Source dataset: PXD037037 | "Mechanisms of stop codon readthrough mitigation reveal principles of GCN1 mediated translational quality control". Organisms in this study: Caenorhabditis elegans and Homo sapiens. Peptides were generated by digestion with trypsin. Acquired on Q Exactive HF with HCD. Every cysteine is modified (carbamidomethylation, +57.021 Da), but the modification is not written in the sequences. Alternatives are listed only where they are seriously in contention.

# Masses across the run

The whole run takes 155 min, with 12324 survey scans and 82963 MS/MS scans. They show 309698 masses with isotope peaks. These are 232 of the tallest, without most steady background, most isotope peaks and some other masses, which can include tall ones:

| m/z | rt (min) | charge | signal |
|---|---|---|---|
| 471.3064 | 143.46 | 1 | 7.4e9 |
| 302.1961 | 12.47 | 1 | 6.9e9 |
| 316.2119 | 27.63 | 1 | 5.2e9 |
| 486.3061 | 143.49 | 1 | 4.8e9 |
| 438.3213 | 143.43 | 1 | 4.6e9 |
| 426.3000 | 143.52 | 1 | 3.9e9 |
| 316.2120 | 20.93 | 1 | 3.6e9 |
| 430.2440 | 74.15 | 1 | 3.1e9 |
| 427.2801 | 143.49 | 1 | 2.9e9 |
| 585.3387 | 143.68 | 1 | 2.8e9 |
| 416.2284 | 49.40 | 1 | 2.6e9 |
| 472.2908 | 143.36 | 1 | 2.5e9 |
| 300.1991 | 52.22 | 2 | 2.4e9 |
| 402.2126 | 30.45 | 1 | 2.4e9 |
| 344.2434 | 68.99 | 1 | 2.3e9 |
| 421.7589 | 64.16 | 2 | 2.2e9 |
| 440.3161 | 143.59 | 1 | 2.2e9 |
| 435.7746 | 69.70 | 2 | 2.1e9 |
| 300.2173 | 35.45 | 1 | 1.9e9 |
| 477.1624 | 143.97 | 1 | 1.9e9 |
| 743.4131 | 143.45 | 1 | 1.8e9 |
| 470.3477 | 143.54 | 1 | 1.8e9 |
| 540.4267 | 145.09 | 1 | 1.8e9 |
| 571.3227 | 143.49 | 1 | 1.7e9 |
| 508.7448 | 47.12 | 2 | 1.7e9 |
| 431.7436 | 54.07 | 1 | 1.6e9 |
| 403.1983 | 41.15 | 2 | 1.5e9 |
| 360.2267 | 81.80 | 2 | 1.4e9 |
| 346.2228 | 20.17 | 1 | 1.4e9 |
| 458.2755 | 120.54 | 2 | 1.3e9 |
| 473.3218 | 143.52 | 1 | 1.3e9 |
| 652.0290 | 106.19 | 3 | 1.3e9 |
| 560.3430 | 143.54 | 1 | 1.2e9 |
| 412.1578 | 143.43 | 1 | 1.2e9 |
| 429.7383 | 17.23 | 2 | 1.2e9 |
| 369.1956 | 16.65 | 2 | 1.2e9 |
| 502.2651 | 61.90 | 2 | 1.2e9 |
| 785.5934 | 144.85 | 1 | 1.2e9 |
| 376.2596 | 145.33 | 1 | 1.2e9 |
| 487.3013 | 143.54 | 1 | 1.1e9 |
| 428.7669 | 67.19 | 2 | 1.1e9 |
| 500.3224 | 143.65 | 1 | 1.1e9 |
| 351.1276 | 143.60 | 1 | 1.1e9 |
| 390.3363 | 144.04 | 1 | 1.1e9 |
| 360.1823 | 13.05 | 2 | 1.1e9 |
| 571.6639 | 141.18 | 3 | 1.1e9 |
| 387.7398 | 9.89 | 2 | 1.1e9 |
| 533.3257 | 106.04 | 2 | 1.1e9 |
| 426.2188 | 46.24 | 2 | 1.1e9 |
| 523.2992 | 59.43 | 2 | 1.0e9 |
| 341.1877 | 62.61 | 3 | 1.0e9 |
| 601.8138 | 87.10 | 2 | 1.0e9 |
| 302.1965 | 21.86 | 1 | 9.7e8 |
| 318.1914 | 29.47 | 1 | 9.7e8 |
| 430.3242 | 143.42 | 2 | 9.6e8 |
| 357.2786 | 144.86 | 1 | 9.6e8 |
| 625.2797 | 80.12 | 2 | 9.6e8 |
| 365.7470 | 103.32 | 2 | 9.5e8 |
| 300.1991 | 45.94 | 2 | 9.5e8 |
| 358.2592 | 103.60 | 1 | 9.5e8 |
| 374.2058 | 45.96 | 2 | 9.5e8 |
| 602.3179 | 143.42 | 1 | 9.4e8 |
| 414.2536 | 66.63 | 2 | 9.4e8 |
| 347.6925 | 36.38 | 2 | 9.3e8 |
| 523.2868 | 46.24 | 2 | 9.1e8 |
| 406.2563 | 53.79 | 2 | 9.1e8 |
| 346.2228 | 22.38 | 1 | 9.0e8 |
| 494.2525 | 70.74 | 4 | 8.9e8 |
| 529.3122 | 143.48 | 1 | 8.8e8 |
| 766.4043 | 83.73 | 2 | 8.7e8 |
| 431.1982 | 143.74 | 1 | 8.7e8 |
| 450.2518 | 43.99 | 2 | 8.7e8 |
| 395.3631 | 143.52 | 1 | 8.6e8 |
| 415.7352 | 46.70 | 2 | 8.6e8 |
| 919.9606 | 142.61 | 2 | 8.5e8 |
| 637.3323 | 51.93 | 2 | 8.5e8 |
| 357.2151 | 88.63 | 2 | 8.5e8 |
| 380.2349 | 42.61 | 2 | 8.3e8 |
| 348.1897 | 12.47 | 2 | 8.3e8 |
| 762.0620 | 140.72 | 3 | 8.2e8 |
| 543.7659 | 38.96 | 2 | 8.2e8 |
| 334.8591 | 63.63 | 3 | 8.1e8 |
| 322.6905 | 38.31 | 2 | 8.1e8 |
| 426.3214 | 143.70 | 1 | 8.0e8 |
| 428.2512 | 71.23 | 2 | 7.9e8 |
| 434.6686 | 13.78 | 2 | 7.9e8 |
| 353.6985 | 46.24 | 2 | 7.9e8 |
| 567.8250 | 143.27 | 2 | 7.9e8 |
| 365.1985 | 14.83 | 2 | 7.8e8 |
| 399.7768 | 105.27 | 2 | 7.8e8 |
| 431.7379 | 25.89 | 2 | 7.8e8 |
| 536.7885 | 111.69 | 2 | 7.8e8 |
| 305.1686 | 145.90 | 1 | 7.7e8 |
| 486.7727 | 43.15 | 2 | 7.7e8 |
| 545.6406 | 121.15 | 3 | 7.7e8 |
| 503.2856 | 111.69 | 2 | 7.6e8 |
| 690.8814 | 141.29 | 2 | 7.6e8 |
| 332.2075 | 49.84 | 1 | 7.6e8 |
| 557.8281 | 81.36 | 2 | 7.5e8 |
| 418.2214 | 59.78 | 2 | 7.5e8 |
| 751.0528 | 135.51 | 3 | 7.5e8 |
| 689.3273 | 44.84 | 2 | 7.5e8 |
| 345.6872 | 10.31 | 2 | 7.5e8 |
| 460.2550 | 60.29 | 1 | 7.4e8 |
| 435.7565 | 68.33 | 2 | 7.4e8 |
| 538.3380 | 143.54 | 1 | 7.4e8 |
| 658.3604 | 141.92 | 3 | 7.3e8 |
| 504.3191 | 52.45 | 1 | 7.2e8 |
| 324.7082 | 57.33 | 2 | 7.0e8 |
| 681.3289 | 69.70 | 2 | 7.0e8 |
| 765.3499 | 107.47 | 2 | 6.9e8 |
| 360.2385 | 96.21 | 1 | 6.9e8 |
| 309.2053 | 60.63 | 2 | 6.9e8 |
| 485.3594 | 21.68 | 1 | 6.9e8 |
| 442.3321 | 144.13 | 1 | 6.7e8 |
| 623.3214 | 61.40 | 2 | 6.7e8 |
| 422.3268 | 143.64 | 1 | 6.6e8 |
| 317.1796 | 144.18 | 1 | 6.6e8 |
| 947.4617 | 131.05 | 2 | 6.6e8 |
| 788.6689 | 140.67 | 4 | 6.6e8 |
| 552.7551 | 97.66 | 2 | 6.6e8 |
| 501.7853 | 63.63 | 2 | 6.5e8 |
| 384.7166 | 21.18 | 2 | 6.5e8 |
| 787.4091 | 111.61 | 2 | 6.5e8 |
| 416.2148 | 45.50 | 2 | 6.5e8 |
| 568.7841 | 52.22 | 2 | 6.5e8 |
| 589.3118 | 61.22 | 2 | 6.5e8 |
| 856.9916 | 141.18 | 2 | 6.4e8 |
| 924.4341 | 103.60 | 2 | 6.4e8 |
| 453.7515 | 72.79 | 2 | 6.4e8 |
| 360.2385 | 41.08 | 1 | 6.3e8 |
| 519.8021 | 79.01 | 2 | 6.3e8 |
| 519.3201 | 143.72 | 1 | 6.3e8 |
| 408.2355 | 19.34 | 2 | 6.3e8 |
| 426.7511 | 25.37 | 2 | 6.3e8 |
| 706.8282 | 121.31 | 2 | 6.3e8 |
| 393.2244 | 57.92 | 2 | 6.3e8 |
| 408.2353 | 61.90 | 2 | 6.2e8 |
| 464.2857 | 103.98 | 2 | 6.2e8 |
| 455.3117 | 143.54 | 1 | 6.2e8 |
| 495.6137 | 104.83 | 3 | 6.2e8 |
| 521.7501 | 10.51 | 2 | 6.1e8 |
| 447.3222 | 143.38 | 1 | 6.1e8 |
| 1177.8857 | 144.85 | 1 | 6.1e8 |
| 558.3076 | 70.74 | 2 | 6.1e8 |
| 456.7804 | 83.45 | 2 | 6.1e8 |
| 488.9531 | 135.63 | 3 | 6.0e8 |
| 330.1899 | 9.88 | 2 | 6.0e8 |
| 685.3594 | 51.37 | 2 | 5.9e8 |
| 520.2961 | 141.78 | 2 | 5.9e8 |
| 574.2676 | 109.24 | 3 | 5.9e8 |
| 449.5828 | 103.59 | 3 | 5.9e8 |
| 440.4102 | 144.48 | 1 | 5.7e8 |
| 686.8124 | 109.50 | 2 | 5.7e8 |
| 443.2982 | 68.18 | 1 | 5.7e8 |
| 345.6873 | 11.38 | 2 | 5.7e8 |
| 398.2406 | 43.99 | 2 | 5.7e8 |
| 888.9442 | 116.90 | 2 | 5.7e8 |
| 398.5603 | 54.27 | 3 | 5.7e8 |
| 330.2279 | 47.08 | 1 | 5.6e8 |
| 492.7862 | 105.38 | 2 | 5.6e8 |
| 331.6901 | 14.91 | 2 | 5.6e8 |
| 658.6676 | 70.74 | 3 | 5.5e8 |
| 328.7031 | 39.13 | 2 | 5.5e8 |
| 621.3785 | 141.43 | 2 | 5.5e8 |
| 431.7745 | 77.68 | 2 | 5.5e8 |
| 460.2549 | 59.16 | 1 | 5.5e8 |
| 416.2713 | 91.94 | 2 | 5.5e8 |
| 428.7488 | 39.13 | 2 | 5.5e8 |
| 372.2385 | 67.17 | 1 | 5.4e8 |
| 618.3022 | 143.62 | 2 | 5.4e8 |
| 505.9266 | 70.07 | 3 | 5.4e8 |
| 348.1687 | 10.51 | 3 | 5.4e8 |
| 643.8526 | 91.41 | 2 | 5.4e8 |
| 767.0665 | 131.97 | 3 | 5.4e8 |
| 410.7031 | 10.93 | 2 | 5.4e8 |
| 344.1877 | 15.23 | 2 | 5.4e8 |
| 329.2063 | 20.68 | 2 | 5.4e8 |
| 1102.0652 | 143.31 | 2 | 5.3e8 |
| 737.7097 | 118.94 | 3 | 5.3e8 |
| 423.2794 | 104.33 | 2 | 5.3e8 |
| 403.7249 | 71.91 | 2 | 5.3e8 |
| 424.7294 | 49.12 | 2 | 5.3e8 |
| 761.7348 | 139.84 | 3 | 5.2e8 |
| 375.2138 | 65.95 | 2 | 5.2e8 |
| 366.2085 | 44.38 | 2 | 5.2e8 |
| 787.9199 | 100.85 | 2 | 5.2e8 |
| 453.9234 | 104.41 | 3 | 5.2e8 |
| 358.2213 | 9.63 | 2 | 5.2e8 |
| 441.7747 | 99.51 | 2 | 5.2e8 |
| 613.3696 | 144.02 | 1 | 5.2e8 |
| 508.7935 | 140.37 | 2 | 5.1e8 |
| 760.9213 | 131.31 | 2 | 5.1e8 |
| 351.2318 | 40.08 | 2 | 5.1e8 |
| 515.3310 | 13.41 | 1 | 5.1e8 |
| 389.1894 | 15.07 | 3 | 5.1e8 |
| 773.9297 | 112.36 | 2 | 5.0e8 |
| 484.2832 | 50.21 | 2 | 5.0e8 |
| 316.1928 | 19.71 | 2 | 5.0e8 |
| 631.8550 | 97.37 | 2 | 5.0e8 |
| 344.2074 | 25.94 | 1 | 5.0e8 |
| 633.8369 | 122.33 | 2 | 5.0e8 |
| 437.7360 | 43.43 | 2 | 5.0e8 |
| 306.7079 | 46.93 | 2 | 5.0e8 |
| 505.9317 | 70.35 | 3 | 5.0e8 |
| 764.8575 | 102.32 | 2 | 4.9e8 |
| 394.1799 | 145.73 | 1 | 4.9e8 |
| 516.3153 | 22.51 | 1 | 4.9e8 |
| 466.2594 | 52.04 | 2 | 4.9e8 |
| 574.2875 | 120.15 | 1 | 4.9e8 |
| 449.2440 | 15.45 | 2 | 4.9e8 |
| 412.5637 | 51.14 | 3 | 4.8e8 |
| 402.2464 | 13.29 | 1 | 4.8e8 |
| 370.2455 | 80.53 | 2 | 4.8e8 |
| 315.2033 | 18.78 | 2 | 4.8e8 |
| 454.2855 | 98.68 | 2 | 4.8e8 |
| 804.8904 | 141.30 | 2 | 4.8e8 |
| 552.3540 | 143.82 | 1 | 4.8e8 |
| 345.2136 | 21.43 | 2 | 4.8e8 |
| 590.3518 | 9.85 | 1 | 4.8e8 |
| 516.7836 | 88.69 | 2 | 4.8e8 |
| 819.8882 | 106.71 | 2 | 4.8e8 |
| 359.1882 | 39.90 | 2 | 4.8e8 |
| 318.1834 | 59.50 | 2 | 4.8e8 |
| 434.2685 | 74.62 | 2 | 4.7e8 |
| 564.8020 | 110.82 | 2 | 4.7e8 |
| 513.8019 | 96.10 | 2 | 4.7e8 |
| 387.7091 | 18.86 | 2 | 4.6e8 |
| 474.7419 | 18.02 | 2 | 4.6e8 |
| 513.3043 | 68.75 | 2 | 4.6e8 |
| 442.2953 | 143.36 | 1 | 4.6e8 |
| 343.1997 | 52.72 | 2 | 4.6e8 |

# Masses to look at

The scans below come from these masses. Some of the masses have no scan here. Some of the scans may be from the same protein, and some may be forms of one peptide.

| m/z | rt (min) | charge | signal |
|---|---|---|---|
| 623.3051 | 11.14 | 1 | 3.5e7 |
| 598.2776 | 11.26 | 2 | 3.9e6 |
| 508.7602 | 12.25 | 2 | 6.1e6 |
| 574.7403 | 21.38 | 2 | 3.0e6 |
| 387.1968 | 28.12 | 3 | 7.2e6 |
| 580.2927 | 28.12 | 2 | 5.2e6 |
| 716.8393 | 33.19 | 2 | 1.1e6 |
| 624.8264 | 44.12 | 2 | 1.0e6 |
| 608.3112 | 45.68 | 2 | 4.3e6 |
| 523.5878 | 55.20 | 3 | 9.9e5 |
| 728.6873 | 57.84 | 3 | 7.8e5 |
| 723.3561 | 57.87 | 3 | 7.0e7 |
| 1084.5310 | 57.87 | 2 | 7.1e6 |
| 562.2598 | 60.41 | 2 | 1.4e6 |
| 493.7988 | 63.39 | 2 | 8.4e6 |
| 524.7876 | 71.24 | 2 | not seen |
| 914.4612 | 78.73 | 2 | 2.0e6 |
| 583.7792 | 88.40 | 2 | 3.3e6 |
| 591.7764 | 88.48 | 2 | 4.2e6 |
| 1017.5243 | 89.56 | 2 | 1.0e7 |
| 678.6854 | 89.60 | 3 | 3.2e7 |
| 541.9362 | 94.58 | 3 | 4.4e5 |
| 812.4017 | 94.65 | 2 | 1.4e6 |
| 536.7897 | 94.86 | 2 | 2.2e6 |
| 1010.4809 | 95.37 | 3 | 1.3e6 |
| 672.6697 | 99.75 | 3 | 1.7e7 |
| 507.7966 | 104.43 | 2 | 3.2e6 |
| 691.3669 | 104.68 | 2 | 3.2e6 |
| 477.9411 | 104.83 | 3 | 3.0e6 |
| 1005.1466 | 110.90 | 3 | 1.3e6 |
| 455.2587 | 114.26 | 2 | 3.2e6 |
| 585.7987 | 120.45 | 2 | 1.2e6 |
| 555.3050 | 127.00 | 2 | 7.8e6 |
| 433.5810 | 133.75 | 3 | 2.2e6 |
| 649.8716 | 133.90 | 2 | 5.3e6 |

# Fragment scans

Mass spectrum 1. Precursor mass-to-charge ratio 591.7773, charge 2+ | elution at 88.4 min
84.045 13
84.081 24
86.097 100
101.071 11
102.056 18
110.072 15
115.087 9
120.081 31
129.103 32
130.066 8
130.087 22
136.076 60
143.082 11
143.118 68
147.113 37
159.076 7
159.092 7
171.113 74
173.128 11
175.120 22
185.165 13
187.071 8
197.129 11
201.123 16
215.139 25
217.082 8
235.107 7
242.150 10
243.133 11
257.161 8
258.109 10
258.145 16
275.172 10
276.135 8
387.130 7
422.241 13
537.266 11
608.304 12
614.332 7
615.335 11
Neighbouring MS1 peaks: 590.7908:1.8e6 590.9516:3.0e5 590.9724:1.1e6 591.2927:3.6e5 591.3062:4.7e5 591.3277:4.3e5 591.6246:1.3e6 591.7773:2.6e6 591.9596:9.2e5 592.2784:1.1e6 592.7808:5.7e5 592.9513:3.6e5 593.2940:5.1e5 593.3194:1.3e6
Shortlist:
  VAADW(+31.99)ADFQK [probable]
Source protein: SXP/RAL-2 family protein Ani s 5-like cation-binding domain-containing protein (srlf-1, Q17698)
Ions assigned: 171.113 b2 | 143.118 a2 | 147.113 y1 | 129.103 y1-H2O | 120.081 Imm-F | 84.081 Imm-K-NH3 | 130.087 y1-NH3 | 258.145 y2-NH3 | 84.045 Imm-Q-NH3 | 422.241 y3 | 608.304 y5 | 101.071 Imm-Q | 537.266 y4 | 258.109 internal-AAD | 242.150 b3 | 275.172 y2 | 257.161 y2-H2O | 159.092 Imm-W

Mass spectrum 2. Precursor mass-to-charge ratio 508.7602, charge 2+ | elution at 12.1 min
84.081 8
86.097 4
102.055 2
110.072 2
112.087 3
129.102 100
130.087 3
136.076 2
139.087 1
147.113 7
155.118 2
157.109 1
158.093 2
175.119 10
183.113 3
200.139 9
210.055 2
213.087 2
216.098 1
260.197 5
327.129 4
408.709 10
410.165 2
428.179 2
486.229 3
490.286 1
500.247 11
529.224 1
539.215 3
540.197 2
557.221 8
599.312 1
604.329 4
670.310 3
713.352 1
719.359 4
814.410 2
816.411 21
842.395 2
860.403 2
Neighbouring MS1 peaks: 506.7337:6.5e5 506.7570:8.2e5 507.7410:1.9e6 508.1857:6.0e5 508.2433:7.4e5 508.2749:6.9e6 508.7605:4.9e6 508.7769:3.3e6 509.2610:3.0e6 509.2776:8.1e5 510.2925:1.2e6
Shortlist:
  RAEELNER [probable]
Source protein: GOLD domain-containing protein (tmed-3, O44738)
Ions assigned: 500.247 p-NH3(2+) | 175.119 y1 | 86.097 Imm-L/I | 486.229 b4 | 112.087 Imm-R-NH3 | 102.055 Imm-E | 158.093 y1-NH3 | 860.403 y7 | 842.395 b7 | 157.109 y1-H2O | 599.312 b5 | 713.352 b6

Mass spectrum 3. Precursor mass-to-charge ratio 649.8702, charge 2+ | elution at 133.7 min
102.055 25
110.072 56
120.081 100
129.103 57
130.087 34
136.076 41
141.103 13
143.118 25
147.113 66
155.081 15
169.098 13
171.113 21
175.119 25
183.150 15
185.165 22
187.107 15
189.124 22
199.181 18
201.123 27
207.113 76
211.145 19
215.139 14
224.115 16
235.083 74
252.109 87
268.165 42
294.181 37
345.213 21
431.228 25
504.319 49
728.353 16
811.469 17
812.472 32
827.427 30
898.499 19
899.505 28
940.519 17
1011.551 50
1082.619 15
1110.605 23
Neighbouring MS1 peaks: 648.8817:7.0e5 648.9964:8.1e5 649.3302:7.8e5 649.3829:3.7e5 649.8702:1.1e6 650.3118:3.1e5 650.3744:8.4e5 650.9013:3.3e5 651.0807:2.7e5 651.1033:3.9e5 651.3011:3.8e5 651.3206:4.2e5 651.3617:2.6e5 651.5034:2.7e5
Shortlist:
  NHPSFVIPIFK [probable]
Source protein: ABC-type glutathione-S-conjugate transporter (mrp-2, Q20943)
Ions assigned: 120.081 Imm-F | 252.109 b2 | 235.083 b2-NH3 | 147.113 y1 | 129.103 y1-H2O | 110.072 Imm-H | 504.319 y4 | 294.181 y2 | 130.087 y1-NH3 | 431.228 internal-PSFV | 224.115 a2

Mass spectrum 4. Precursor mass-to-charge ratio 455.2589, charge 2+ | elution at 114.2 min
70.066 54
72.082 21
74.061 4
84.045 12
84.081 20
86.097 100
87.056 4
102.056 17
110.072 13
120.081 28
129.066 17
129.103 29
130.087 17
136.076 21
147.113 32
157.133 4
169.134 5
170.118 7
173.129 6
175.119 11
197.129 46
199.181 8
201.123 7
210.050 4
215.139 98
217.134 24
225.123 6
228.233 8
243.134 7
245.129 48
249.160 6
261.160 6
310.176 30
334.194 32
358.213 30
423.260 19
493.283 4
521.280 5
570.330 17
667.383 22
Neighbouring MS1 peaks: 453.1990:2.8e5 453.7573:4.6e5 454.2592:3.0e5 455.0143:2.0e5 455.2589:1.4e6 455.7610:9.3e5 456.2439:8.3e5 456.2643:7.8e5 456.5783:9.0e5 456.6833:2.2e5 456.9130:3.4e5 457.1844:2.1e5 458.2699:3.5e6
Shortlist:
  EIPFLYK [probable]
Source protein: WD repeat-containing protein 11 (CELE_Y110A7A.9, H2KZ40)
Ions assigned: 86.097 Imm-L/I | 215.139 a2 | 70.066 Imm-P | 245.129 internal-PF | 334.194 y5(2+) | 147.113 y1 | 358.213 internal-IPF | 310.176 y2 | 129.103 y1-H2O | 120.081 Imm-F | 217.134 internal-PF-CO | 667.383 y5 | 136.076 Imm-Y | 84.081 Imm-K-NH3 | 423.260 y3 | 130.087 y1-NH3 | 102.056 a1 | 570.330 y4 | 84.045 Imm-E-H2O | 243.134 b2 | 261.160 internal-FL | 225.123 b2-H2O | 521.280 internal-PFLY

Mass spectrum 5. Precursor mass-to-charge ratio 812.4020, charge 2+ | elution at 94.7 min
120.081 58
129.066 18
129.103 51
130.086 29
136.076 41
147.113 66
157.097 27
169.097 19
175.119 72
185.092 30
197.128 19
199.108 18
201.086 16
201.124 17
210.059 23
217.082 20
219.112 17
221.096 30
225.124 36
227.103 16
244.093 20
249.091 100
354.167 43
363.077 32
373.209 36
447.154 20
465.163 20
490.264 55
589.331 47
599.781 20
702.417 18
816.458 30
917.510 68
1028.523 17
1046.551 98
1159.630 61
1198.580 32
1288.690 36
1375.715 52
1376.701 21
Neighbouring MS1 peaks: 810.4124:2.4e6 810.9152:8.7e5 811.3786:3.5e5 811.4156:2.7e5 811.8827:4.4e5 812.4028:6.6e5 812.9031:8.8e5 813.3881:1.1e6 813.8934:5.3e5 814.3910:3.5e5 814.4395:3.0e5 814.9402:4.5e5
Shortlist:
  M(+15.99)TSELETNIVSVER [confident]
Source protein: ABC-type glutathione-S-conjugate transporter (mrp-2, Q20943)
Ions assigned: 249.091 b2 | 1046.551 y9 | 175.119 y1 | 917.510 y8 | 1159.630 y10 | 490.264 y4 | 1375.715 y12 | 589.331 y5 | 1288.690 y11 | 221.096 a2 | 816.458 y7 | 185.092 b2-CH4SO | 447.154 b4-H2O | 217.082 internal-SE | 465.163 b4 | 702.417 y6

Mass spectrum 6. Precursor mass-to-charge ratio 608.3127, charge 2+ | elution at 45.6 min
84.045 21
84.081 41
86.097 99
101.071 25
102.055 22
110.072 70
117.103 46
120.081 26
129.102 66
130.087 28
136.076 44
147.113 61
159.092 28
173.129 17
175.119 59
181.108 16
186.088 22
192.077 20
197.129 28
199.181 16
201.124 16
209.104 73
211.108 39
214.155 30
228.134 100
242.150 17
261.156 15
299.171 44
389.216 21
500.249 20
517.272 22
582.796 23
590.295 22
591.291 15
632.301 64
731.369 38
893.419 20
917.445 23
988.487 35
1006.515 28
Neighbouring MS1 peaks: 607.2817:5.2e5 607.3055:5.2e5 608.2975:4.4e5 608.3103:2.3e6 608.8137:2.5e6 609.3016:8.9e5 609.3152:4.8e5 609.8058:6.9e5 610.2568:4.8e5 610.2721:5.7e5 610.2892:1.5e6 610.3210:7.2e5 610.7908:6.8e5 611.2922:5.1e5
Shortlist:
  VQAWVN(+0.98)QQGGK [confident]
Source protein: SXP/RAL-2 family protein Ani s 5-like cation-binding domain-containing protein (srlf-1, Q17698)
Ions assigned: 228.134 b2 | 129.102 y1-H2O | 632.301 y6 | 147.113 y1 | 299.171 b3 | 84.081 Imm-K-NH3 | 211.108 b2-NH3 | 731.369 y7 | 988.487 y9 | 130.087 y1-NH3 | 159.092 Imm-W | 101.071 Imm-Q | 917.445 y8 | 517.272 y5 | 389.216 y4 | 84.045 Imm-Q-NH3 | 500.249 y5-NH3 | 261.156 y3

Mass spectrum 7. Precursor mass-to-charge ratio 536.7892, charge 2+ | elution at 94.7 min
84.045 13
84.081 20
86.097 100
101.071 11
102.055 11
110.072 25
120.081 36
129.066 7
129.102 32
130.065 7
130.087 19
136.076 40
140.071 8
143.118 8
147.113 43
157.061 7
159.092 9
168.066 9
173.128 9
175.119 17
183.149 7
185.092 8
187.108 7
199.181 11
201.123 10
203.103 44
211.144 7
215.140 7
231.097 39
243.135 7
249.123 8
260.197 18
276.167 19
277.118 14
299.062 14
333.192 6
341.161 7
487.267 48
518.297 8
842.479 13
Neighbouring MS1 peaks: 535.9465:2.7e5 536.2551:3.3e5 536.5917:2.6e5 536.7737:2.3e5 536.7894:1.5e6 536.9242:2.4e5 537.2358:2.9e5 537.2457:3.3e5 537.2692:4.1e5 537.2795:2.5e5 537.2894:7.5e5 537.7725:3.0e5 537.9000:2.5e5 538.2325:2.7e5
Shortlist:
  TELLEPGWK [confident]
Source protein: ABC-type glutathione-S-conjugate transporter (mrp-2, Q20943)
Ions assigned: 86.097 Imm-L/I | 487.267 y4 | 203.103 a2 | 147.113 y1 | 231.097 b2 | 129.102 y1-H2O | 84.081 Imm-K-NH3 | 130.087 y1-NH3 | 84.045 Imm-E-H2O | 842.479 y7 | 102.055 Imm-E | 159.092 Imm-W | 215.140 internal-EL-CO | 243.135 internal-EL | 341.161 internal-PGW | 333.192 y2

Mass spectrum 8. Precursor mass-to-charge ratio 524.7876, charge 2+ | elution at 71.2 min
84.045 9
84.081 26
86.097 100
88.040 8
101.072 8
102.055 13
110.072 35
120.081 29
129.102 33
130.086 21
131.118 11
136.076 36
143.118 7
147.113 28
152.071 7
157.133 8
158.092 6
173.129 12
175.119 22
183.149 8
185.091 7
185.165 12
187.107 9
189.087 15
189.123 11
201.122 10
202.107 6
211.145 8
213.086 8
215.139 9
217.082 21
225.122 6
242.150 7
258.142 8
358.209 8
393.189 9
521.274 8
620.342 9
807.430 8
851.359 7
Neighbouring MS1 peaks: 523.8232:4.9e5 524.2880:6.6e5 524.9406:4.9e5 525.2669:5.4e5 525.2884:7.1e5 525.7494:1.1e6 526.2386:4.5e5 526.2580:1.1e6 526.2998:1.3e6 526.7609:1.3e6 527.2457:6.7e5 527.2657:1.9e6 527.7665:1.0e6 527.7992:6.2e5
Shortlist:
  SELVVYGGPK [confident]
Source protein: F-box C protein (fbxc-52, O61206)
Ions assigned: 86.097 Imm-L/I | 136.076 Imm-Y | 129.102 y1-H2O | 147.113 y1 | 84.081 Imm-K-NH3 | 217.082 b2 | 130.086 y1-NH3 | 189.087 a2 | 102.055 Imm-E | 620.342 y6 | 84.045 Imm-E-H2O | 358.209 y4 | 521.274 y5

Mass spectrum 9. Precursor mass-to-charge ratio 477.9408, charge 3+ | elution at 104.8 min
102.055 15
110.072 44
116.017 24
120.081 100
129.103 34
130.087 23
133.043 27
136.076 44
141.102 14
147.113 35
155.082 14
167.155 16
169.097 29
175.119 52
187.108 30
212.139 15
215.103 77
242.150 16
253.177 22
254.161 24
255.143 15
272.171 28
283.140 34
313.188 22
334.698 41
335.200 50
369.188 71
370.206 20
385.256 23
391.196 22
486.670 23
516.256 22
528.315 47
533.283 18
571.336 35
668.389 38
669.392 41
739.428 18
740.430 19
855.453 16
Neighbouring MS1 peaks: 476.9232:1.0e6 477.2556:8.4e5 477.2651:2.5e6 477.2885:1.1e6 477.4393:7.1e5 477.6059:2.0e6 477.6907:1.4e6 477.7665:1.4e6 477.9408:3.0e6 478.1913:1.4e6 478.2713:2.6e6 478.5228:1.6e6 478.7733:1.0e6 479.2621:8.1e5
Shortlist:
  IQAYLNSLPANVK picked at isotope +1 [likely]
Source protein: SXP/RAL-2 family protein Ani s 5-like cation-binding domain-containing protein (srlf-1, Q17698), if the peptide is right
Ions assigned: 528.315 y5 | 136.076 Imm-Y | 147.113 y1 | 129.103 y1-H2O | 130.087 y1-NH3 | 313.188 b3 | 242.150 b2

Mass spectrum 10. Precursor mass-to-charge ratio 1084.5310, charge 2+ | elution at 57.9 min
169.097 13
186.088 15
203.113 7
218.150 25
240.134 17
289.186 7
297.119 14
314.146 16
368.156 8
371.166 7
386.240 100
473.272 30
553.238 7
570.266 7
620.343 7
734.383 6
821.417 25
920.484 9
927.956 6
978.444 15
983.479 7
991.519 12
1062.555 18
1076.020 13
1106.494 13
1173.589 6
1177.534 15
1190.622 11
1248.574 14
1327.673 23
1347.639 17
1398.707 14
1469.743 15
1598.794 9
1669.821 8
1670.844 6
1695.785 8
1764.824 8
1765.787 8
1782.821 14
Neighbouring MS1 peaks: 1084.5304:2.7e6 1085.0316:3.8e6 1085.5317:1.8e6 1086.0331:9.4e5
Shortlist:
  GQQGQAEAAHQAAVSNFSPAAK [confident]
Source protein: SXP/RAL-2 family protein Ani s 5-like cation-binding domain-containing protein (srlf-1, Q17698)
Ions assigned: 386.240 y4 | 473.272 y5 | 218.150 y2 | 821.417 y8 | 1327.673 y13 | 1062.555 y11 | 1347.639 b14 | 240.134 internal-PAA | 314.146 b3 | 186.088 b2 | 978.444 b10 | 1177.534 b12 | 1469.743 y15 | 1398.707 y14 | 1248.574 b13 | 297.119 b3-NH3 | 1782.821 b18 | 169.097 internal-PA | 1076.020 p-NH3(2+) | 1106.494 b11 | 991.519 y10 | 1190.622 y12 | 920.484 y9 | 1598.794 y16 | 1764.824 b18-H2O | 1669.821 y17 | 1765.787 b18-NH3 | 1695.785 b17 | 620.343 y6 | 371.166 b4 | 983.479 y20-NH3(2+) | 553.238 b6-NH3 | 570.266 b6 | 289.186 y3 | 927.956 y19(2+) | 734.383 y7 | 1173.589 y12-NH3

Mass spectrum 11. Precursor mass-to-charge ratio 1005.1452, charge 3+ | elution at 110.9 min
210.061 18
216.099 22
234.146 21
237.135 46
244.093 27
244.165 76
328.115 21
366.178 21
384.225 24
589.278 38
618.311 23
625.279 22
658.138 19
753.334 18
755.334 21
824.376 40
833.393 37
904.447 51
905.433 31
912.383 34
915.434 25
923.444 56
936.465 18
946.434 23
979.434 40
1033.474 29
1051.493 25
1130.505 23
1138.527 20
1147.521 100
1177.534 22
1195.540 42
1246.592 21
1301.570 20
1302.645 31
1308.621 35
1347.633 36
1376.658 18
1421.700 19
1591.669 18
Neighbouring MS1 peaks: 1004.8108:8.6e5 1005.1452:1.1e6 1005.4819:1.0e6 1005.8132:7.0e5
Shortlist:
  EVHMQQAVQSGILDETVNEANTSEGTPK picked at isotope +1 [confident]
Source protein: Phospholipase (pld-1, G5EDU3)
Ions assigned: 1147.521 y11 | 244.165 y2 | 923.444 b8 | 904.447 y9 | 237.135 internal-VH | 1195.540 b11 | 824.376 b7 | 589.278 b11-H2O(2+) | 833.393 y8 | 1347.633 y13 | 1308.621 b12 | 905.433 b8-H2O | 1033.474 y10 | 244.093 internal-NE | 1051.493 b9 | 384.225 y4-H2O | 1130.505 y11-NH3 | 618.311 y6 | 1177.534 b11-H2O | 625.279 b5 | 216.099 internal-QS | 366.178 b3 | 1246.592 y12 | 1138.527 b10 | 1421.700 b13 | 753.334 b6

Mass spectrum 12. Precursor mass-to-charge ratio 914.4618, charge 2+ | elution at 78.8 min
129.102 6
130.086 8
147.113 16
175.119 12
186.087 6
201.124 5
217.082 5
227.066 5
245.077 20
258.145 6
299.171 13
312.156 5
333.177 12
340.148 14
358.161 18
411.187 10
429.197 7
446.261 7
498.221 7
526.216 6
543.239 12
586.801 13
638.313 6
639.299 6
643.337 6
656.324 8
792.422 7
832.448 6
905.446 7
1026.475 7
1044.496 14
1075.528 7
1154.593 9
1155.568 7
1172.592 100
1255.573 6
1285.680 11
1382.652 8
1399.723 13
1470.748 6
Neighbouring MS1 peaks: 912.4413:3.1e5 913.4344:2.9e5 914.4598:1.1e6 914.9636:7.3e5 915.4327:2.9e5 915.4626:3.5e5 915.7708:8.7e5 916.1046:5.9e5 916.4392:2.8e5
Shortlist:
  EDLANLPAGDRTEIGEK [confident]
Source protein: ABC-type glutathione-S-conjugate transporter (mrp-2, Q20943)
Ions assigned: 1172.592 y11 | 245.077 b2 | 358.161 b3 | 147.113 y1 | 340.148 b3-H2O | 299.171 internal-LAN | 586.801 y11(2+) | 1399.723 y13 | 543.239 b5 | 333.177 y3 | 1285.680 y12 | 411.187 b4-H2O | 1154.593 y11-H2O | 656.324 b6 | 130.086 y1-NH3 | 1382.652 b13 | 792.422 y15(2+) | 1155.568 y11-NH3 | 1075.528 y10 | 429.197 b4 | 446.261 y4 | 905.446 p-H2O(2+) | 639.299 b6-NH3 | 1470.748 y14 | 526.216 b5-NH3 | 186.087 internal-AN | 638.313 b6-H2O | 258.145 y2-H2O | 129.102 y1-H2O | 832.448 y7 | 643.337 y12(2+) | 217.082 a2 | 227.066 b2-H2O

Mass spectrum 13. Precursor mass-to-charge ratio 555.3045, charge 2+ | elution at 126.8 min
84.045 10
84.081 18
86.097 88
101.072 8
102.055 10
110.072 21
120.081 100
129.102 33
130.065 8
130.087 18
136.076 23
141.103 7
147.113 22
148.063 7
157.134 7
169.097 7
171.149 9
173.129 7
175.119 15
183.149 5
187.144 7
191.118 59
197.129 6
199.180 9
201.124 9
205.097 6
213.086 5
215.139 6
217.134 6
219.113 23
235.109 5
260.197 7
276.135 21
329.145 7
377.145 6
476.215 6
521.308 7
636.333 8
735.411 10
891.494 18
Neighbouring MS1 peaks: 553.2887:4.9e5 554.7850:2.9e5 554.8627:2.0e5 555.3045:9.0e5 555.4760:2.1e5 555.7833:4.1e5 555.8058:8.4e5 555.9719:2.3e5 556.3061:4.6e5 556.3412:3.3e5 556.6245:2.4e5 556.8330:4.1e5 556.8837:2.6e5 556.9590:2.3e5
Shortlist:
  AFGVVDNFIK [confident]
Source protein: ABC-type glutathione-S-conjugate transporter (mrp-2, Q20943)
Ions assigned: 120.081 Imm-F | 86.097 Imm-L/I | 191.118 a2 | 129.102 y1-H2O | 219.113 b2 | 147.113 y1 | 276.135 b3 | 130.087 y1-NH3 | 891.494 y8 | 84.081 Imm-K-NH3 | 735.411 y6 | 636.333 y5 | 521.308 y4 | 260.197 y2 | 329.145 internal-VDN | 476.215 internal-VDNF | 377.145 internal-DNF | 205.097 internal-FG

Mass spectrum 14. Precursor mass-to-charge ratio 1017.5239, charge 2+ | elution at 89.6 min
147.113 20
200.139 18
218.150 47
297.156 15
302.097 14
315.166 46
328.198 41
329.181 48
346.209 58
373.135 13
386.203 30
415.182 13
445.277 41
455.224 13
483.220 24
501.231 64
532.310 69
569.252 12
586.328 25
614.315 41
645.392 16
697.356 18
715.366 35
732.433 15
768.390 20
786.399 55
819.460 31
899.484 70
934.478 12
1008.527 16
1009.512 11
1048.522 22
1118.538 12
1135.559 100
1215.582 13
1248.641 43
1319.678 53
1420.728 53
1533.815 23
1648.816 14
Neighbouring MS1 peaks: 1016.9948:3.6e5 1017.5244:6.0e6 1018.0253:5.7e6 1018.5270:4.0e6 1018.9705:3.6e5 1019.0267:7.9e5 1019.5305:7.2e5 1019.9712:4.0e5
Shortlist:
  KADADLTAISNDSSLSVQAK [confident]
Source protein: SXP/RAL-2 family protein Ani s 5-like cation-binding domain-containing protein (srlf-1, Q17698)
Ions assigned: 1135.559 y11 | 899.484 b9 | 532.310 y5 | 501.231 b5 | 346.209 y3 | 786.399 b8 | 1420.728 y14 | 1319.678 y13 | 329.181 y3-NH3 | 218.150 y2 | 315.166 b3 | 1248.641 y12 | 445.277 y4 | 614.315 b6 | 328.198 y3-H2O | 715.366 b7 | 819.460 y8 | 386.203 b4 | 483.220 b5-H2O | 1533.815 y15 | 1048.522 y10 | 768.390 b8-H2O | 147.113 y1 | 697.356 b7-H2O | 200.139 b2 | 1008.527 p-H2O(2+) | 645.392 y6 | 732.433 y7 | 297.156 b3-H2O | 302.097 internal-DAD | 415.182 internal-DADL | 373.135 internal-ADAD | 1215.582 b12 | 934.478 y9 | 1118.538 y11-NH3

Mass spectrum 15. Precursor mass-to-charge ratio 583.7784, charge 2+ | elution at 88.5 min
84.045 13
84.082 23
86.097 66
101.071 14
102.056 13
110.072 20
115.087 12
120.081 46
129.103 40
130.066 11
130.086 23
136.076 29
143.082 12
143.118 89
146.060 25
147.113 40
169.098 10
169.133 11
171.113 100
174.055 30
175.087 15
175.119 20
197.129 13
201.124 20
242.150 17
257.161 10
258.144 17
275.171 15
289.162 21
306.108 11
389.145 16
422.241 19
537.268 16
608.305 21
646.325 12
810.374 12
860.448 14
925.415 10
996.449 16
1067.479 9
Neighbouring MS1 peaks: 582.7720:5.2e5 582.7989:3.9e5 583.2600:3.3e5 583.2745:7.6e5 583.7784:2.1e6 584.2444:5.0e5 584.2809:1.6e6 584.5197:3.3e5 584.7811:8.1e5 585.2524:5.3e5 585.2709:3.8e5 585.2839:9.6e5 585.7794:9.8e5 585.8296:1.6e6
Against scan 1, the neutral mass is about 16.00 Da lighter. Shared peaks include scan 1's b2, b3, y1, y2, y3, y4 and y5.
Shortlist:
  VAADW(+15.99)ADFQK [probable]
Source protein: SXP/RAL-2 family protein Ani s 5-like cation-binding domain-containing protein (srlf-1, Q17698)
Ions assigned: 171.113 b2 | 143.118 a2 | 120.081 Imm-F | 147.113 y1 | 129.103 y1-H2O | 130.086 y1-NH3 | 84.082 Imm-K-NH3 | 608.305 y5 | 422.241 y3 | 242.150 b3 | 258.144 y2-NH3 | 996.449 y8 | 389.145 internal-ADW(+15.99) | 537.268 y4 | 275.171 y2 | 101.071 Imm-Q | 84.045 Imm-Q-NH3 | 143.082 internal-AA | 115.087 internal-AA-CO | 810.374 y6 | 257.161 y2-H2O | 925.415 y7 | 1067.479 y9

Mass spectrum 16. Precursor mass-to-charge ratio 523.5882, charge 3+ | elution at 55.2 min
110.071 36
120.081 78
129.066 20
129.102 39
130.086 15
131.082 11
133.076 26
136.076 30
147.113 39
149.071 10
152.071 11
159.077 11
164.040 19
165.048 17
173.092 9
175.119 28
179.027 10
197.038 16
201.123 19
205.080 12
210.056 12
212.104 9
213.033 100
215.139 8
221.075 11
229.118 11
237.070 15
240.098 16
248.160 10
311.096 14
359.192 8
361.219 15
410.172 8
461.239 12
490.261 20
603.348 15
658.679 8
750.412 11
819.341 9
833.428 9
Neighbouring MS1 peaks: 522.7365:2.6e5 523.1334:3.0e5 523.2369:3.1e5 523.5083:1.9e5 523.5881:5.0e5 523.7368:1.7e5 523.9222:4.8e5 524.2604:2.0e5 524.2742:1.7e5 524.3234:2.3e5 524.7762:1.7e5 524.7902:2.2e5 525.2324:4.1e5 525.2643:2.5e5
Shortlist:
  NHHETAEFLEVSR [probable]
Source protein: Phospholipase (pld-1, G5EDU3)
Ions assigned: 120.081 Imm-F | 110.071 Imm-H | 175.119 y1 | 490.261 y4 | 603.348 y5 | 361.219 y3 | 461.239 internal-AEFL | 750.412 y6 | 819.341 b7 | 410.172 b7(2+)

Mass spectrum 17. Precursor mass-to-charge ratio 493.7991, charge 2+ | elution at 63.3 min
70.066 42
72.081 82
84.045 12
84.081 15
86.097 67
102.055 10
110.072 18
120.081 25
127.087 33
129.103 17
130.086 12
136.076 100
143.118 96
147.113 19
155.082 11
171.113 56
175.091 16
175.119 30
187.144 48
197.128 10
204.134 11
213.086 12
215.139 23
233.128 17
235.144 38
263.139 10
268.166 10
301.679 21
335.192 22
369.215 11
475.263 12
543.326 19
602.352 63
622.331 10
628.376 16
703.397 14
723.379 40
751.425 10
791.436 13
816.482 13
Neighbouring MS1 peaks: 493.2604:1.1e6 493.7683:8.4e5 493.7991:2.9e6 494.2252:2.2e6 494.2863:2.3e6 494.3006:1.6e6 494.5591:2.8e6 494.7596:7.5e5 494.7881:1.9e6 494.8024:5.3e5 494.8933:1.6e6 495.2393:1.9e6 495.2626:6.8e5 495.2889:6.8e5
Shortlist:
  AVLTPGITSK [confident]
Source protein: Phospholipase (pld-1, G5EDU3)
Ions assigned: 143.118 a2 | 72.081 Imm-V | 86.097 Imm-L/I | 602.352 y6 | 171.113 b2 | 187.144 internal-LT-CO | 70.066 Imm-P | 127.087 internal-PG-CO | 215.139 internal-LT | 335.192 y3 | 301.679 y6(2+) | 147.113 y1 | 129.103 y1-H2O | 84.081 Imm-K-NH3 | 703.397 y7 | 816.482 y8 | 130.086 y1-NH3 | 155.082 internal-PG | 369.215 internal-LTPG | 197.128 internal-LT-H2O | 268.166 internal-PGI

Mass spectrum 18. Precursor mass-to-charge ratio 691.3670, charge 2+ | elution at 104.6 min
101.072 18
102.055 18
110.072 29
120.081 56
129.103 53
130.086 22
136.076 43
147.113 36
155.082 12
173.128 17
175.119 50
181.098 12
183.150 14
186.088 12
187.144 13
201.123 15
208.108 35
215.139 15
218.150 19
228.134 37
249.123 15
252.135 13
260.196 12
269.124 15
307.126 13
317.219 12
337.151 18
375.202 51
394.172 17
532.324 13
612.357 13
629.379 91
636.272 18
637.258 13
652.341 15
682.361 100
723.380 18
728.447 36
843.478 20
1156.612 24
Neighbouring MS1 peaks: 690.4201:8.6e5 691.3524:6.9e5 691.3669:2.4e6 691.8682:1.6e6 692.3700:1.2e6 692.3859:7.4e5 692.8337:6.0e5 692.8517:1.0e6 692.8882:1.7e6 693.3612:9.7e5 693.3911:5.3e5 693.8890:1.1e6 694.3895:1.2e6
Shortlist:
  QPAGGQDVPPFLR [confident]
Source protein: SXP/RAL-2 family protein Ani s 5-like cation-binding domain-containing protein (srlf-1, Q17698)
Ions assigned: 682.361 p-H2O(2+) | 629.379 y5 | 120.081 Imm-F | 175.119 y1 | 728.447 y6 | 208.108 b2-H2O | 1156.612 y11 | 843.478 y7 | 101.072 a1 | 636.272 b7-H2O | 337.151 b4-NH3 | 394.172 b5-NH3 | 612.357 y5-NH3 | 532.324 y4 | 637.258 b7-NH3 | 186.088 internal-GQ

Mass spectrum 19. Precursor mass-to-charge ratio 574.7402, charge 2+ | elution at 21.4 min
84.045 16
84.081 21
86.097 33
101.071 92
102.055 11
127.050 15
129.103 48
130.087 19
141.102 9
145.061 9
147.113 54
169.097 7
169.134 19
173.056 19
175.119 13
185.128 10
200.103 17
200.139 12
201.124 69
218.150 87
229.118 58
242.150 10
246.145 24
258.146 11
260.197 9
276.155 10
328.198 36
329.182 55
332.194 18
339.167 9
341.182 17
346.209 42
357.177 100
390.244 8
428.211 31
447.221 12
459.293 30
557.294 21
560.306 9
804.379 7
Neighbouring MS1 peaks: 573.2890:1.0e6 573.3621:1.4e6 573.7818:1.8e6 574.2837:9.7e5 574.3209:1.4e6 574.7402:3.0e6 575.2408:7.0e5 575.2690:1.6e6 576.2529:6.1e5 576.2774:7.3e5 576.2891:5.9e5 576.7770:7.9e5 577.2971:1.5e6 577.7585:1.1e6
Shortlist:
  GDGDDEIDGGAK [confident]
Source protein: Phospholipase (pld-1, G5EDU3)
Ions assigned: 218.150 y2 | 201.124 y2-NH3 | 147.113 y1 | 129.103 y1-H2O | 86.097 Imm-L/I | 84.081 Imm-K-NH3 | 173.056 b2 | 130.087 y1-NH3 | 332.194 y4 | 84.045 Imm-E-H2O | 447.221 y5 | 200.139 y2-H2O | 258.146 y3-NH3 | 102.055 Imm-E | 145.061 a2 | 560.306 y6 | 804.379 y8

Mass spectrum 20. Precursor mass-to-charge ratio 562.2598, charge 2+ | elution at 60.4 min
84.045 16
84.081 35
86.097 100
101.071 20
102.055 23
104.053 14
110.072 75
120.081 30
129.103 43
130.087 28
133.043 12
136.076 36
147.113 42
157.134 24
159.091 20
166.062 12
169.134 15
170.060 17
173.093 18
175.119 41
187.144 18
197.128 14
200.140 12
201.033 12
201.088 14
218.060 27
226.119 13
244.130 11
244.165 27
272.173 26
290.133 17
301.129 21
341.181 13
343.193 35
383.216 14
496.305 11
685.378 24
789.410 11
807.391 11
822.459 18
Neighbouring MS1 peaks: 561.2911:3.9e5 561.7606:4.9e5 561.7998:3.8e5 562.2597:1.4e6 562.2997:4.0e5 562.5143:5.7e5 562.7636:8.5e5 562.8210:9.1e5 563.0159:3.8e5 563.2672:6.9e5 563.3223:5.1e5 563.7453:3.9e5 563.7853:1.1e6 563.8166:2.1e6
Shortlist:
  GCVAEFDTPK [probable]
Source protein: a variant or close relative of ABC-type glutathione-S-conjugate transporter (mrp-2, Q20943)
Ions assigned: 129.103 y1-H2O | 147.113 y1 | 84.081 Imm-K-NH3 | 120.081 Imm-F | 130.087 y1-NH3 | 244.165 y2 | 218.060 b2 | 102.055 Imm-E | 84.045 Imm-E-H2O | 133.043 Imm-C(cam) | 807.391 y7

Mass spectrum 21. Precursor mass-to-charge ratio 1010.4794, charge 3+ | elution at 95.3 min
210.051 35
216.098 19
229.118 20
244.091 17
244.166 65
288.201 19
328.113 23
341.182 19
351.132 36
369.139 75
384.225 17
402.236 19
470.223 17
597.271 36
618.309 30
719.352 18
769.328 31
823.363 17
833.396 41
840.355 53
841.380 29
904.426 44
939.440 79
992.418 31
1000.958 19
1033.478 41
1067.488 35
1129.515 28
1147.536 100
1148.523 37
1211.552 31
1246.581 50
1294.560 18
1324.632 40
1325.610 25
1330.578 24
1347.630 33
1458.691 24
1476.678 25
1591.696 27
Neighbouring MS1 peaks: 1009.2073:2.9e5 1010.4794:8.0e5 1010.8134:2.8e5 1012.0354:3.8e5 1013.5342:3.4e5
Shortlist:
  EVHM(+15.99)QQAVQSGILDETVNEANTSEGTPK picked at isotope +1 [probable]
Source protein: Phospholipase (pld-1, G5EDU3)
Ions assigned: 1147.536 y11 | 939.440 b8 | 244.166 y2 | 840.355 b7 | 1246.581 y12 | 904.426 y9 | 833.396 y8 | 1033.478 y10 | 1324.632 b12 | 597.271 b11-H2O(2+) | 1067.488 b9 | 1347.630 y13 | 769.328 b6 | 1211.552 b11 | 618.309 y6 | 841.380 b15(2+) | 1129.515 y11-H2O | 1591.696 y15 | 1476.678 y14 | 1458.691 y14-H2O | 229.118 b2 | 216.098 internal-QS | 402.236 y4 | 719.352 y7 | 384.225 y4-H2O | 470.223 b8(2+) | 244.091 internal-NE

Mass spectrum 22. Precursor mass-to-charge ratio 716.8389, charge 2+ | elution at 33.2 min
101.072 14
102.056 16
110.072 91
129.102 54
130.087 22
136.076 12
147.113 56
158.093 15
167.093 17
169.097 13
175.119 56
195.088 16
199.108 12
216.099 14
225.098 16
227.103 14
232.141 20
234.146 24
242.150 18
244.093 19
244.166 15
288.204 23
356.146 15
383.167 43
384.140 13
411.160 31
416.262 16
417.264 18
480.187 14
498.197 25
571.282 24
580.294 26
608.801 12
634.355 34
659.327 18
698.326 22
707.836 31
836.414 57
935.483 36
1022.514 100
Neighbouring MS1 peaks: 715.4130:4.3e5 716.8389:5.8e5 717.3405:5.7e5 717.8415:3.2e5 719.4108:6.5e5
Shortlist:
  DTGHSVSDATISSR [confident]
Source protein: Neuroligin-like protein glit-1 (glit-1, Q20826)
Ions assigned: 1022.514 y10 | 110.072 Imm-H | 836.414 y8 | 175.119 y1 | 383.167 a4 | 935.483 y9 | 634.355 y6 | 411.160 b4 | 707.836 p-H2O(2+) | 580.294 y11(2+) | 498.197 b5 | 571.282 y11-H2O(2+) | 659.327 y13(2+) | 167.093 internal-GH-CO | 225.098 internal-HS | 195.088 internal-GH | 158.093 y1-NH3 | 480.187 b5-H2O | 608.801 y12(2+)

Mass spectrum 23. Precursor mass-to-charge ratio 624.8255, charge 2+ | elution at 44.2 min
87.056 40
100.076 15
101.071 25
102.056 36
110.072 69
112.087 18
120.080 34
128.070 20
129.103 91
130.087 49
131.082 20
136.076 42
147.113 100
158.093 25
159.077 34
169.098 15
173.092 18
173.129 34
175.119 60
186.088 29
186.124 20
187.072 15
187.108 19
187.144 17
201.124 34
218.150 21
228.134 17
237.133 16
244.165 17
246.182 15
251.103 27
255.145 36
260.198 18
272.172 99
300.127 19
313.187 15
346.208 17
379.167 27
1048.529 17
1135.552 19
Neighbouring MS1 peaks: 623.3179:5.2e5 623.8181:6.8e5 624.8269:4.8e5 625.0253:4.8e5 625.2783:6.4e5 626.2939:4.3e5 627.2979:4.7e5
Compared with scan 14, this peptide measures about 785.40 Da lighter. Recurring here: scan 14's y1, y2, y3, y10 and y11.
Shortlist:
  ISNDSSLSVQAK [likely]
Source protein: SXP/RAL-2 family protein Ani s 5-like cation-binding domain-containing protein (srlf-1, Q17698), if the peptide is right
Ions assigned: 147.113 y1 | 129.103 y1-H2O | 130.087 y1-NH3 | 87.056 Imm-N | 173.129 a2 | 201.124 b2 | 101.071 Imm-Q | 218.150 y2 | 1135.552 y11 | 346.208 y3 | 1048.529 y10

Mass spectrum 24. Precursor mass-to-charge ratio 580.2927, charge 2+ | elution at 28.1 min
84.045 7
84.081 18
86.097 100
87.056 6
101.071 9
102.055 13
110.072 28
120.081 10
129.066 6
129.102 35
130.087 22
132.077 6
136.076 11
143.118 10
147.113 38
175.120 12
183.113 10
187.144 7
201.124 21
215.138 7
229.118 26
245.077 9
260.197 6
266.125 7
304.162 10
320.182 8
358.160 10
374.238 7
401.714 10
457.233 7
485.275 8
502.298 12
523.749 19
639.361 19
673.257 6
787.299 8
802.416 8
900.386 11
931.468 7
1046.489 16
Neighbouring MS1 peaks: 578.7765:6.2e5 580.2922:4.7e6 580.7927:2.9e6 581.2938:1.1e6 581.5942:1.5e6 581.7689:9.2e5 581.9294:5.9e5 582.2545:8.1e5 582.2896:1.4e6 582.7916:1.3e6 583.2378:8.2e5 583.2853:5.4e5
Shortlist:
  IDEYHQNIK [confident]
Source protein: ABC-type glutathione-S-conjugate transporter (mrp-2, Q20943)
Ions assigned: 86.097 Imm-L/I | 147.113 y1 | 129.102 y1-H2O | 110.072 Imm-H | 229.118 b2 | 130.087 y1-NH3 | 201.124 a2 | 639.361 y5 | 523.749 y8(2+) | 84.081 Imm-K-NH3 | 1046.489 y8 | 102.055 Imm-E | 502.298 y4 | 136.076 Imm-Y | 900.386 b7 | 401.714 y6(2+) | 358.160 b3 | 245.077 internal-DE | 101.071 Imm-Q | 485.275 y4-NH3 | 320.182 y5(2+) | 802.416 y6 | 84.045 Imm-E-H2O | 457.233 y7-H2O(2+) | 266.125 internal-HQ | 931.468 y7 | 374.238 y3 | 87.056 Imm-N | 260.197 y2

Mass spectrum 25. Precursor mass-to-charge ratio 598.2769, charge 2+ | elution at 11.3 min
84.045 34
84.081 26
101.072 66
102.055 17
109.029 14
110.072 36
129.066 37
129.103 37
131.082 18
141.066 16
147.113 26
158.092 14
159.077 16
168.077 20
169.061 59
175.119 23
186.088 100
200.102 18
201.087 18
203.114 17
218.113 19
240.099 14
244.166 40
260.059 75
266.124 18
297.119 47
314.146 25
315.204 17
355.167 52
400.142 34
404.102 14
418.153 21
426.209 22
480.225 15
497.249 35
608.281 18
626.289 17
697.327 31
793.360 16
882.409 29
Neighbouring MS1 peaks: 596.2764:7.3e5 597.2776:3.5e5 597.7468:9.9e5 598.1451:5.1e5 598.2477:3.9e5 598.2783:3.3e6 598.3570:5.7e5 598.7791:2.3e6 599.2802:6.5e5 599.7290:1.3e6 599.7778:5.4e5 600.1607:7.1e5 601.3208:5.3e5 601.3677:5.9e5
Against scan 10, the neutral mass is about 972.51 Da lighter. Shared peaks include that scan's b2 and b3. Moved by the same mass: that scan's y12 to 218.113 (y2 here), y14 to 426.209 (y4 here), y16 to 626.289 (y6 here), y17 to 697.327 (y7 here).
Shortlist:
  GQQGQAEAAHQA [confident]
Source protein: SXP/RAL-2 family protein Ani s 5-like cation-binding domain-containing protein (srlf-1, Q17698)
Ions assigned: 186.088 b2 | 101.072 Imm-Q | 169.061 b2-NH3 | 297.119 b3-NH3 | 110.072 Imm-H | 497.249 y5 | 84.045 Imm-E-H2O | 697.327 y7 | 882.409 y9 | 314.146 b3 | 426.209 y4 | 168.077 b2-H2O | 218.113 y2 | 608.281 y6-H2O | 266.124 internal-HQ | 201.087 y2-NH3 | 200.102 y2-H2O | 626.289 y6 | 102.055 Imm-E | 480.225 y5-NH3 | 158.092 a2

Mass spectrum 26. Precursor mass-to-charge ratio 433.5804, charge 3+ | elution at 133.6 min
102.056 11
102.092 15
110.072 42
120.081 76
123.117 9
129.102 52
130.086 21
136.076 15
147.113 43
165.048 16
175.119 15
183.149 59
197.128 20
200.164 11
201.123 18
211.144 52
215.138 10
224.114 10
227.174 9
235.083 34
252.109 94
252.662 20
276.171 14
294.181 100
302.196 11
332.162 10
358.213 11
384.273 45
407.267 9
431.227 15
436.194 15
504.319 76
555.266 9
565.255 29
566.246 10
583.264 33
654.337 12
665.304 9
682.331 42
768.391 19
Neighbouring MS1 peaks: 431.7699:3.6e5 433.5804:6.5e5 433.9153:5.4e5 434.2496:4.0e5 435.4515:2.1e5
The same neutral mass as scan 3, at another charge and at about the same time. Shared peaks include that scan's b2, y1, y2 and y4.
Shortlist:
  NHPSFVIPIFK [confident]
Source protein: ABC-type glutathione-S-conjugate transporter (mrp-2, Q20943)
Ions assigned: 294.181 y2 | 252.109 b2 | 120.081 Imm-F | 504.319 y4 | 183.149 internal-IP-CO | 129.102 y1-H2O | 211.144 internal-IP | 147.113 y1 | 110.072 Imm-H | 682.331 b6 | 235.083 b2-NH3 | 583.264 b5 | 565.255 b5-H2O | 130.086 y1-NH3 | 252.662 y4(2+) | 436.194 b4 | 431.227 internal-PSFV | 276.171 y2-H2O | 654.337 a6 | 358.213 internal-PIF | 332.162 internal-PSF | 224.114 a2 | 555.266 a5 | 665.304 b6-NH3 | 407.267 y3

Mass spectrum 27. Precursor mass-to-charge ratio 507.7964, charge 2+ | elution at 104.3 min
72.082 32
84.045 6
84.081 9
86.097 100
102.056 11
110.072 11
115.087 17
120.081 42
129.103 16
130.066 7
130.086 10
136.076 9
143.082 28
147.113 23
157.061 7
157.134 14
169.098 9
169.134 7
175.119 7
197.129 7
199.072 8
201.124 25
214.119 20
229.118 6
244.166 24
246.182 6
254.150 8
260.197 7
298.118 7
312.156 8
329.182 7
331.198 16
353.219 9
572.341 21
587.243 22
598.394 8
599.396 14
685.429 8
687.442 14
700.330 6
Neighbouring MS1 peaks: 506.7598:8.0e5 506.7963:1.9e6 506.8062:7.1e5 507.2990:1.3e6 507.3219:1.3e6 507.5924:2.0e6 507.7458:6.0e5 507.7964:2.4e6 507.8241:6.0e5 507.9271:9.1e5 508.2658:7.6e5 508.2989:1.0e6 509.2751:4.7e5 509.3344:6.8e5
Shortlist:
  ESLLGAISPK [confident]
Source protein: a variant or close relative of ABC-type glutathione-S-conjugate transporter (mrp-2, Q20943)
Ions assigned: 86.097 Imm-L/I | 244.166 y2 | 147.113 y1 | 572.341 y6 | 331.198 y3 | 129.103 y1-H2O | 102.056 a1 | 130.086 y1-NH3 | 84.081 Imm-K-NH3 | 199.072 b2-H2O | 312.156 b3-H2O | 685.429 y7 | 329.182 internal-GAIS | 84.045 Imm-E-H2O

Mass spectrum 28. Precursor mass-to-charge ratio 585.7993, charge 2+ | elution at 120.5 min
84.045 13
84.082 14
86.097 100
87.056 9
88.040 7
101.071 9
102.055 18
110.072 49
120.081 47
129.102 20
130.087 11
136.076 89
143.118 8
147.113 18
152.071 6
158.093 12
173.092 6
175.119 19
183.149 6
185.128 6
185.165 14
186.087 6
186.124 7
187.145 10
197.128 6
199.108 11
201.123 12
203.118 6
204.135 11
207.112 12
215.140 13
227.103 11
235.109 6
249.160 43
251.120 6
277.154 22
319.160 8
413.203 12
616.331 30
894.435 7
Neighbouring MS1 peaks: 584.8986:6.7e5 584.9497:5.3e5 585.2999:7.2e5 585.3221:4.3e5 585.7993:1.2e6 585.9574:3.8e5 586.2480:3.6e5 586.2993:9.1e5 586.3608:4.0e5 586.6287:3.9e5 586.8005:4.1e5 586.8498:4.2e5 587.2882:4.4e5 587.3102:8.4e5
Shortlist:
  YLFMPTVDGK [confident]
Source protein: Neuroligin-like protein glit-1 (glit-1, Q20826)
Ions assigned: 86.097 Imm-L/I | 136.076 Imm-Y | 120.081 Imm-F | 249.160 a2 | 616.331 y6 | 277.154 b2 | 129.102 y1-H2O | 147.113 y1 | 84.082 Imm-K-NH3 | 413.203 internal-PTVD | 201.123 internal-TV | 204.135 y2 | 130.087 y1-NH3 | 199.108 internal-PT | 319.160 y3 | 186.124 y2-H2O | 88.040 Imm-D | 894.435 y8

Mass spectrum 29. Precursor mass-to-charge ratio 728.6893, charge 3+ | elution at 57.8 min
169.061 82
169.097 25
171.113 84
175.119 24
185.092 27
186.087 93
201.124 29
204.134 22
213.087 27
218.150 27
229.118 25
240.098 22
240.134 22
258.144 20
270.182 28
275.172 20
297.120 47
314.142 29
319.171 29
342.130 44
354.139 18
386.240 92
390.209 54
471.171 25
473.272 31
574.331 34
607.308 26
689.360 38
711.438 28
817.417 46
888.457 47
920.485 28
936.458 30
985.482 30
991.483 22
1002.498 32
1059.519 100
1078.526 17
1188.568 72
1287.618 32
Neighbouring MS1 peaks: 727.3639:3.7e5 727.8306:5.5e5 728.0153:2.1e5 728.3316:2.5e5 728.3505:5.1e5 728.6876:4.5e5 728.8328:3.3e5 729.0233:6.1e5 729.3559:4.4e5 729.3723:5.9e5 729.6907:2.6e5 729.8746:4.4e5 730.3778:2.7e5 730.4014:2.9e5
Shortlist:
  GQQGQAEAAH(+15.99)QAAVSNFSPAAK [unlikely]
Source protein: SXP/RAL-2 family protein Ani s 5-like cation-binding domain-containing protein (srlf-1, Q17698), if the peptide is right
Ions assigned: 186.087 b2 | 386.240 y4 | 169.061 b2-NH3 | 297.120 b3-NH3 | 473.272 y5 | 201.124 y2-NH3 | 920.485 y9 | 218.150 y2 | 240.134 internal-PAA | 258.144 internal-AVS | 354.139 b4-NH3

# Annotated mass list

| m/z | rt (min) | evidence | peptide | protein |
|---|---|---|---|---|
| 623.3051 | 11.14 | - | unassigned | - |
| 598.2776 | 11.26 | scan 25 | GQQGQAEAAHQA | srlf-1 |
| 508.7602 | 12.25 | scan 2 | RAEELNER | tmed-3 |
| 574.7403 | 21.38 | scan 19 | GDGDDEIDGGAK | pld-1 |
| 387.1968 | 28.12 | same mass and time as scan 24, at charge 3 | IDEYHQNIK | mrp-2 |
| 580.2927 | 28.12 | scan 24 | IDEYHQNIK | mrp-2 |
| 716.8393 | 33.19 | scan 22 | DTGHSVSDATISSR | glit-1 |
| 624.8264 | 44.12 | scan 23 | ISNDSSLSVQAK (uncertain) | srlf-1, if the peptide is right |
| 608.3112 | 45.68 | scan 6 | VQAWVN(+0.98)QQGGK | srlf-1 |
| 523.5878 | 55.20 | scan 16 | NHHETAEFLEVSR | pld-1 |
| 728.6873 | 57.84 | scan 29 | GQQGQAEAAH(+15.99)QAAVSNFSPAAK (only a guess) | srlf-1, if the peptide is right |
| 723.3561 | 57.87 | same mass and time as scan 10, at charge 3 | GQQGQAEAAHQAAVSNFSPAAK | srlf-1 |
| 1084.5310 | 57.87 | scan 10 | GQQGQAEAAHQAAVSNFSPAAK | srlf-1 |
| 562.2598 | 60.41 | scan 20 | GCVAEFDTPK | a variant or close relative of mrp-2 |
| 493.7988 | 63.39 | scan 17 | AVLTPGITSK | pld-1 |
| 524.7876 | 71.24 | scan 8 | SELVVYGGPK | fbxc-52 |
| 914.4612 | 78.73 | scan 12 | EDLANLPAGDRTEIGEK | mrp-2 |
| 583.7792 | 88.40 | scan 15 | VAADW(+15.99)ADFQK | srlf-1 |
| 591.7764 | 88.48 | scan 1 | VAADW(+31.99)ADFQK | srlf-1 |
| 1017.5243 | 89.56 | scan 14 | KADADLTAISNDSSLSVQAK | srlf-1 |
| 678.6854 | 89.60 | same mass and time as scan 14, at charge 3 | KADADLTAISNDSSLSVQAK | srlf-1 |
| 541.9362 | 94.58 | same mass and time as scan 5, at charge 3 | M(+15.99)TSELETNIVSVER | mrp-2 |
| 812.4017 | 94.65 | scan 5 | M(+15.99)TSELETNIVSVER | mrp-2 |
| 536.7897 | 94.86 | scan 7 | TELLEPGWK | mrp-2 |
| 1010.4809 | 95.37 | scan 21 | EVHM(+15.99)QQAVQSGILDETVNEANTSEGTPK picked at isotope +1 | pld-1 |
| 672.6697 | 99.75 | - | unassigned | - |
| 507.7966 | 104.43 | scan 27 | ESLLGAISPK | a variant or close relative of mrp-2 |
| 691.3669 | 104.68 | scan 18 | QPAGGQDVPPFLR | srlf-1 |
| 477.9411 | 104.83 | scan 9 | IQAYLNSLPANVK picked at isotope +1 (uncertain) | srlf-1, if the peptide is right |
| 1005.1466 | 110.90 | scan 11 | EVHMQQAVQSGILDETVNEANTSEGTPK picked at isotope +1 | pld-1 |
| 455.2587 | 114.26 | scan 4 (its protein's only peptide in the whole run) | EIPFLYK | WD repeat-containing protein 11 (H2KZ40) (rests on one peptide) |
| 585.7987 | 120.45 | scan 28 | YLFMPTVDGK | glit-1 |
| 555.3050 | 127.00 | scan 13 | AFGVVDNFIK | mrp-2 |
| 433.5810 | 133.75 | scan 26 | NHPSFVIPIFK | mrp-2 |
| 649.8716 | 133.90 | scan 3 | NHPSFVIPIFK | mrp-2 |

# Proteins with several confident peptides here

- Scans 1, 6, 10, 14, 15, 18 and 25: 6 peptides of SXP/RAL-2 family protein Ani s 5-like cation-binding domain-containing protein (srlf-1, Q17698). These scans cover residues 20-32, 61-81 and 85-126 of its 151 residues. Scans 9, 23 and 29 may belong here too.
- Scans 3, 5, 7, 12, 13, 20, 24, 26 and 27: 8 peptides of ABC-type glutathione-S-conjugate transporter (mrp-2, Q20943) or of its close relatives.
- Scans 11, 16, 17, 19 and 21: 4 peptides of Phospholipase (pld-1, G5EDU3). These scans cover residues 296-323, 373-385, 976-987 and 1408-1417 of its 1427 residues.
- Scans 22 and 28: 2 peptides of Neuroligin-like protein glit-1 (glit-1, Q20826). These scans cover residues 365-374 and 706-719 of its 730 residues.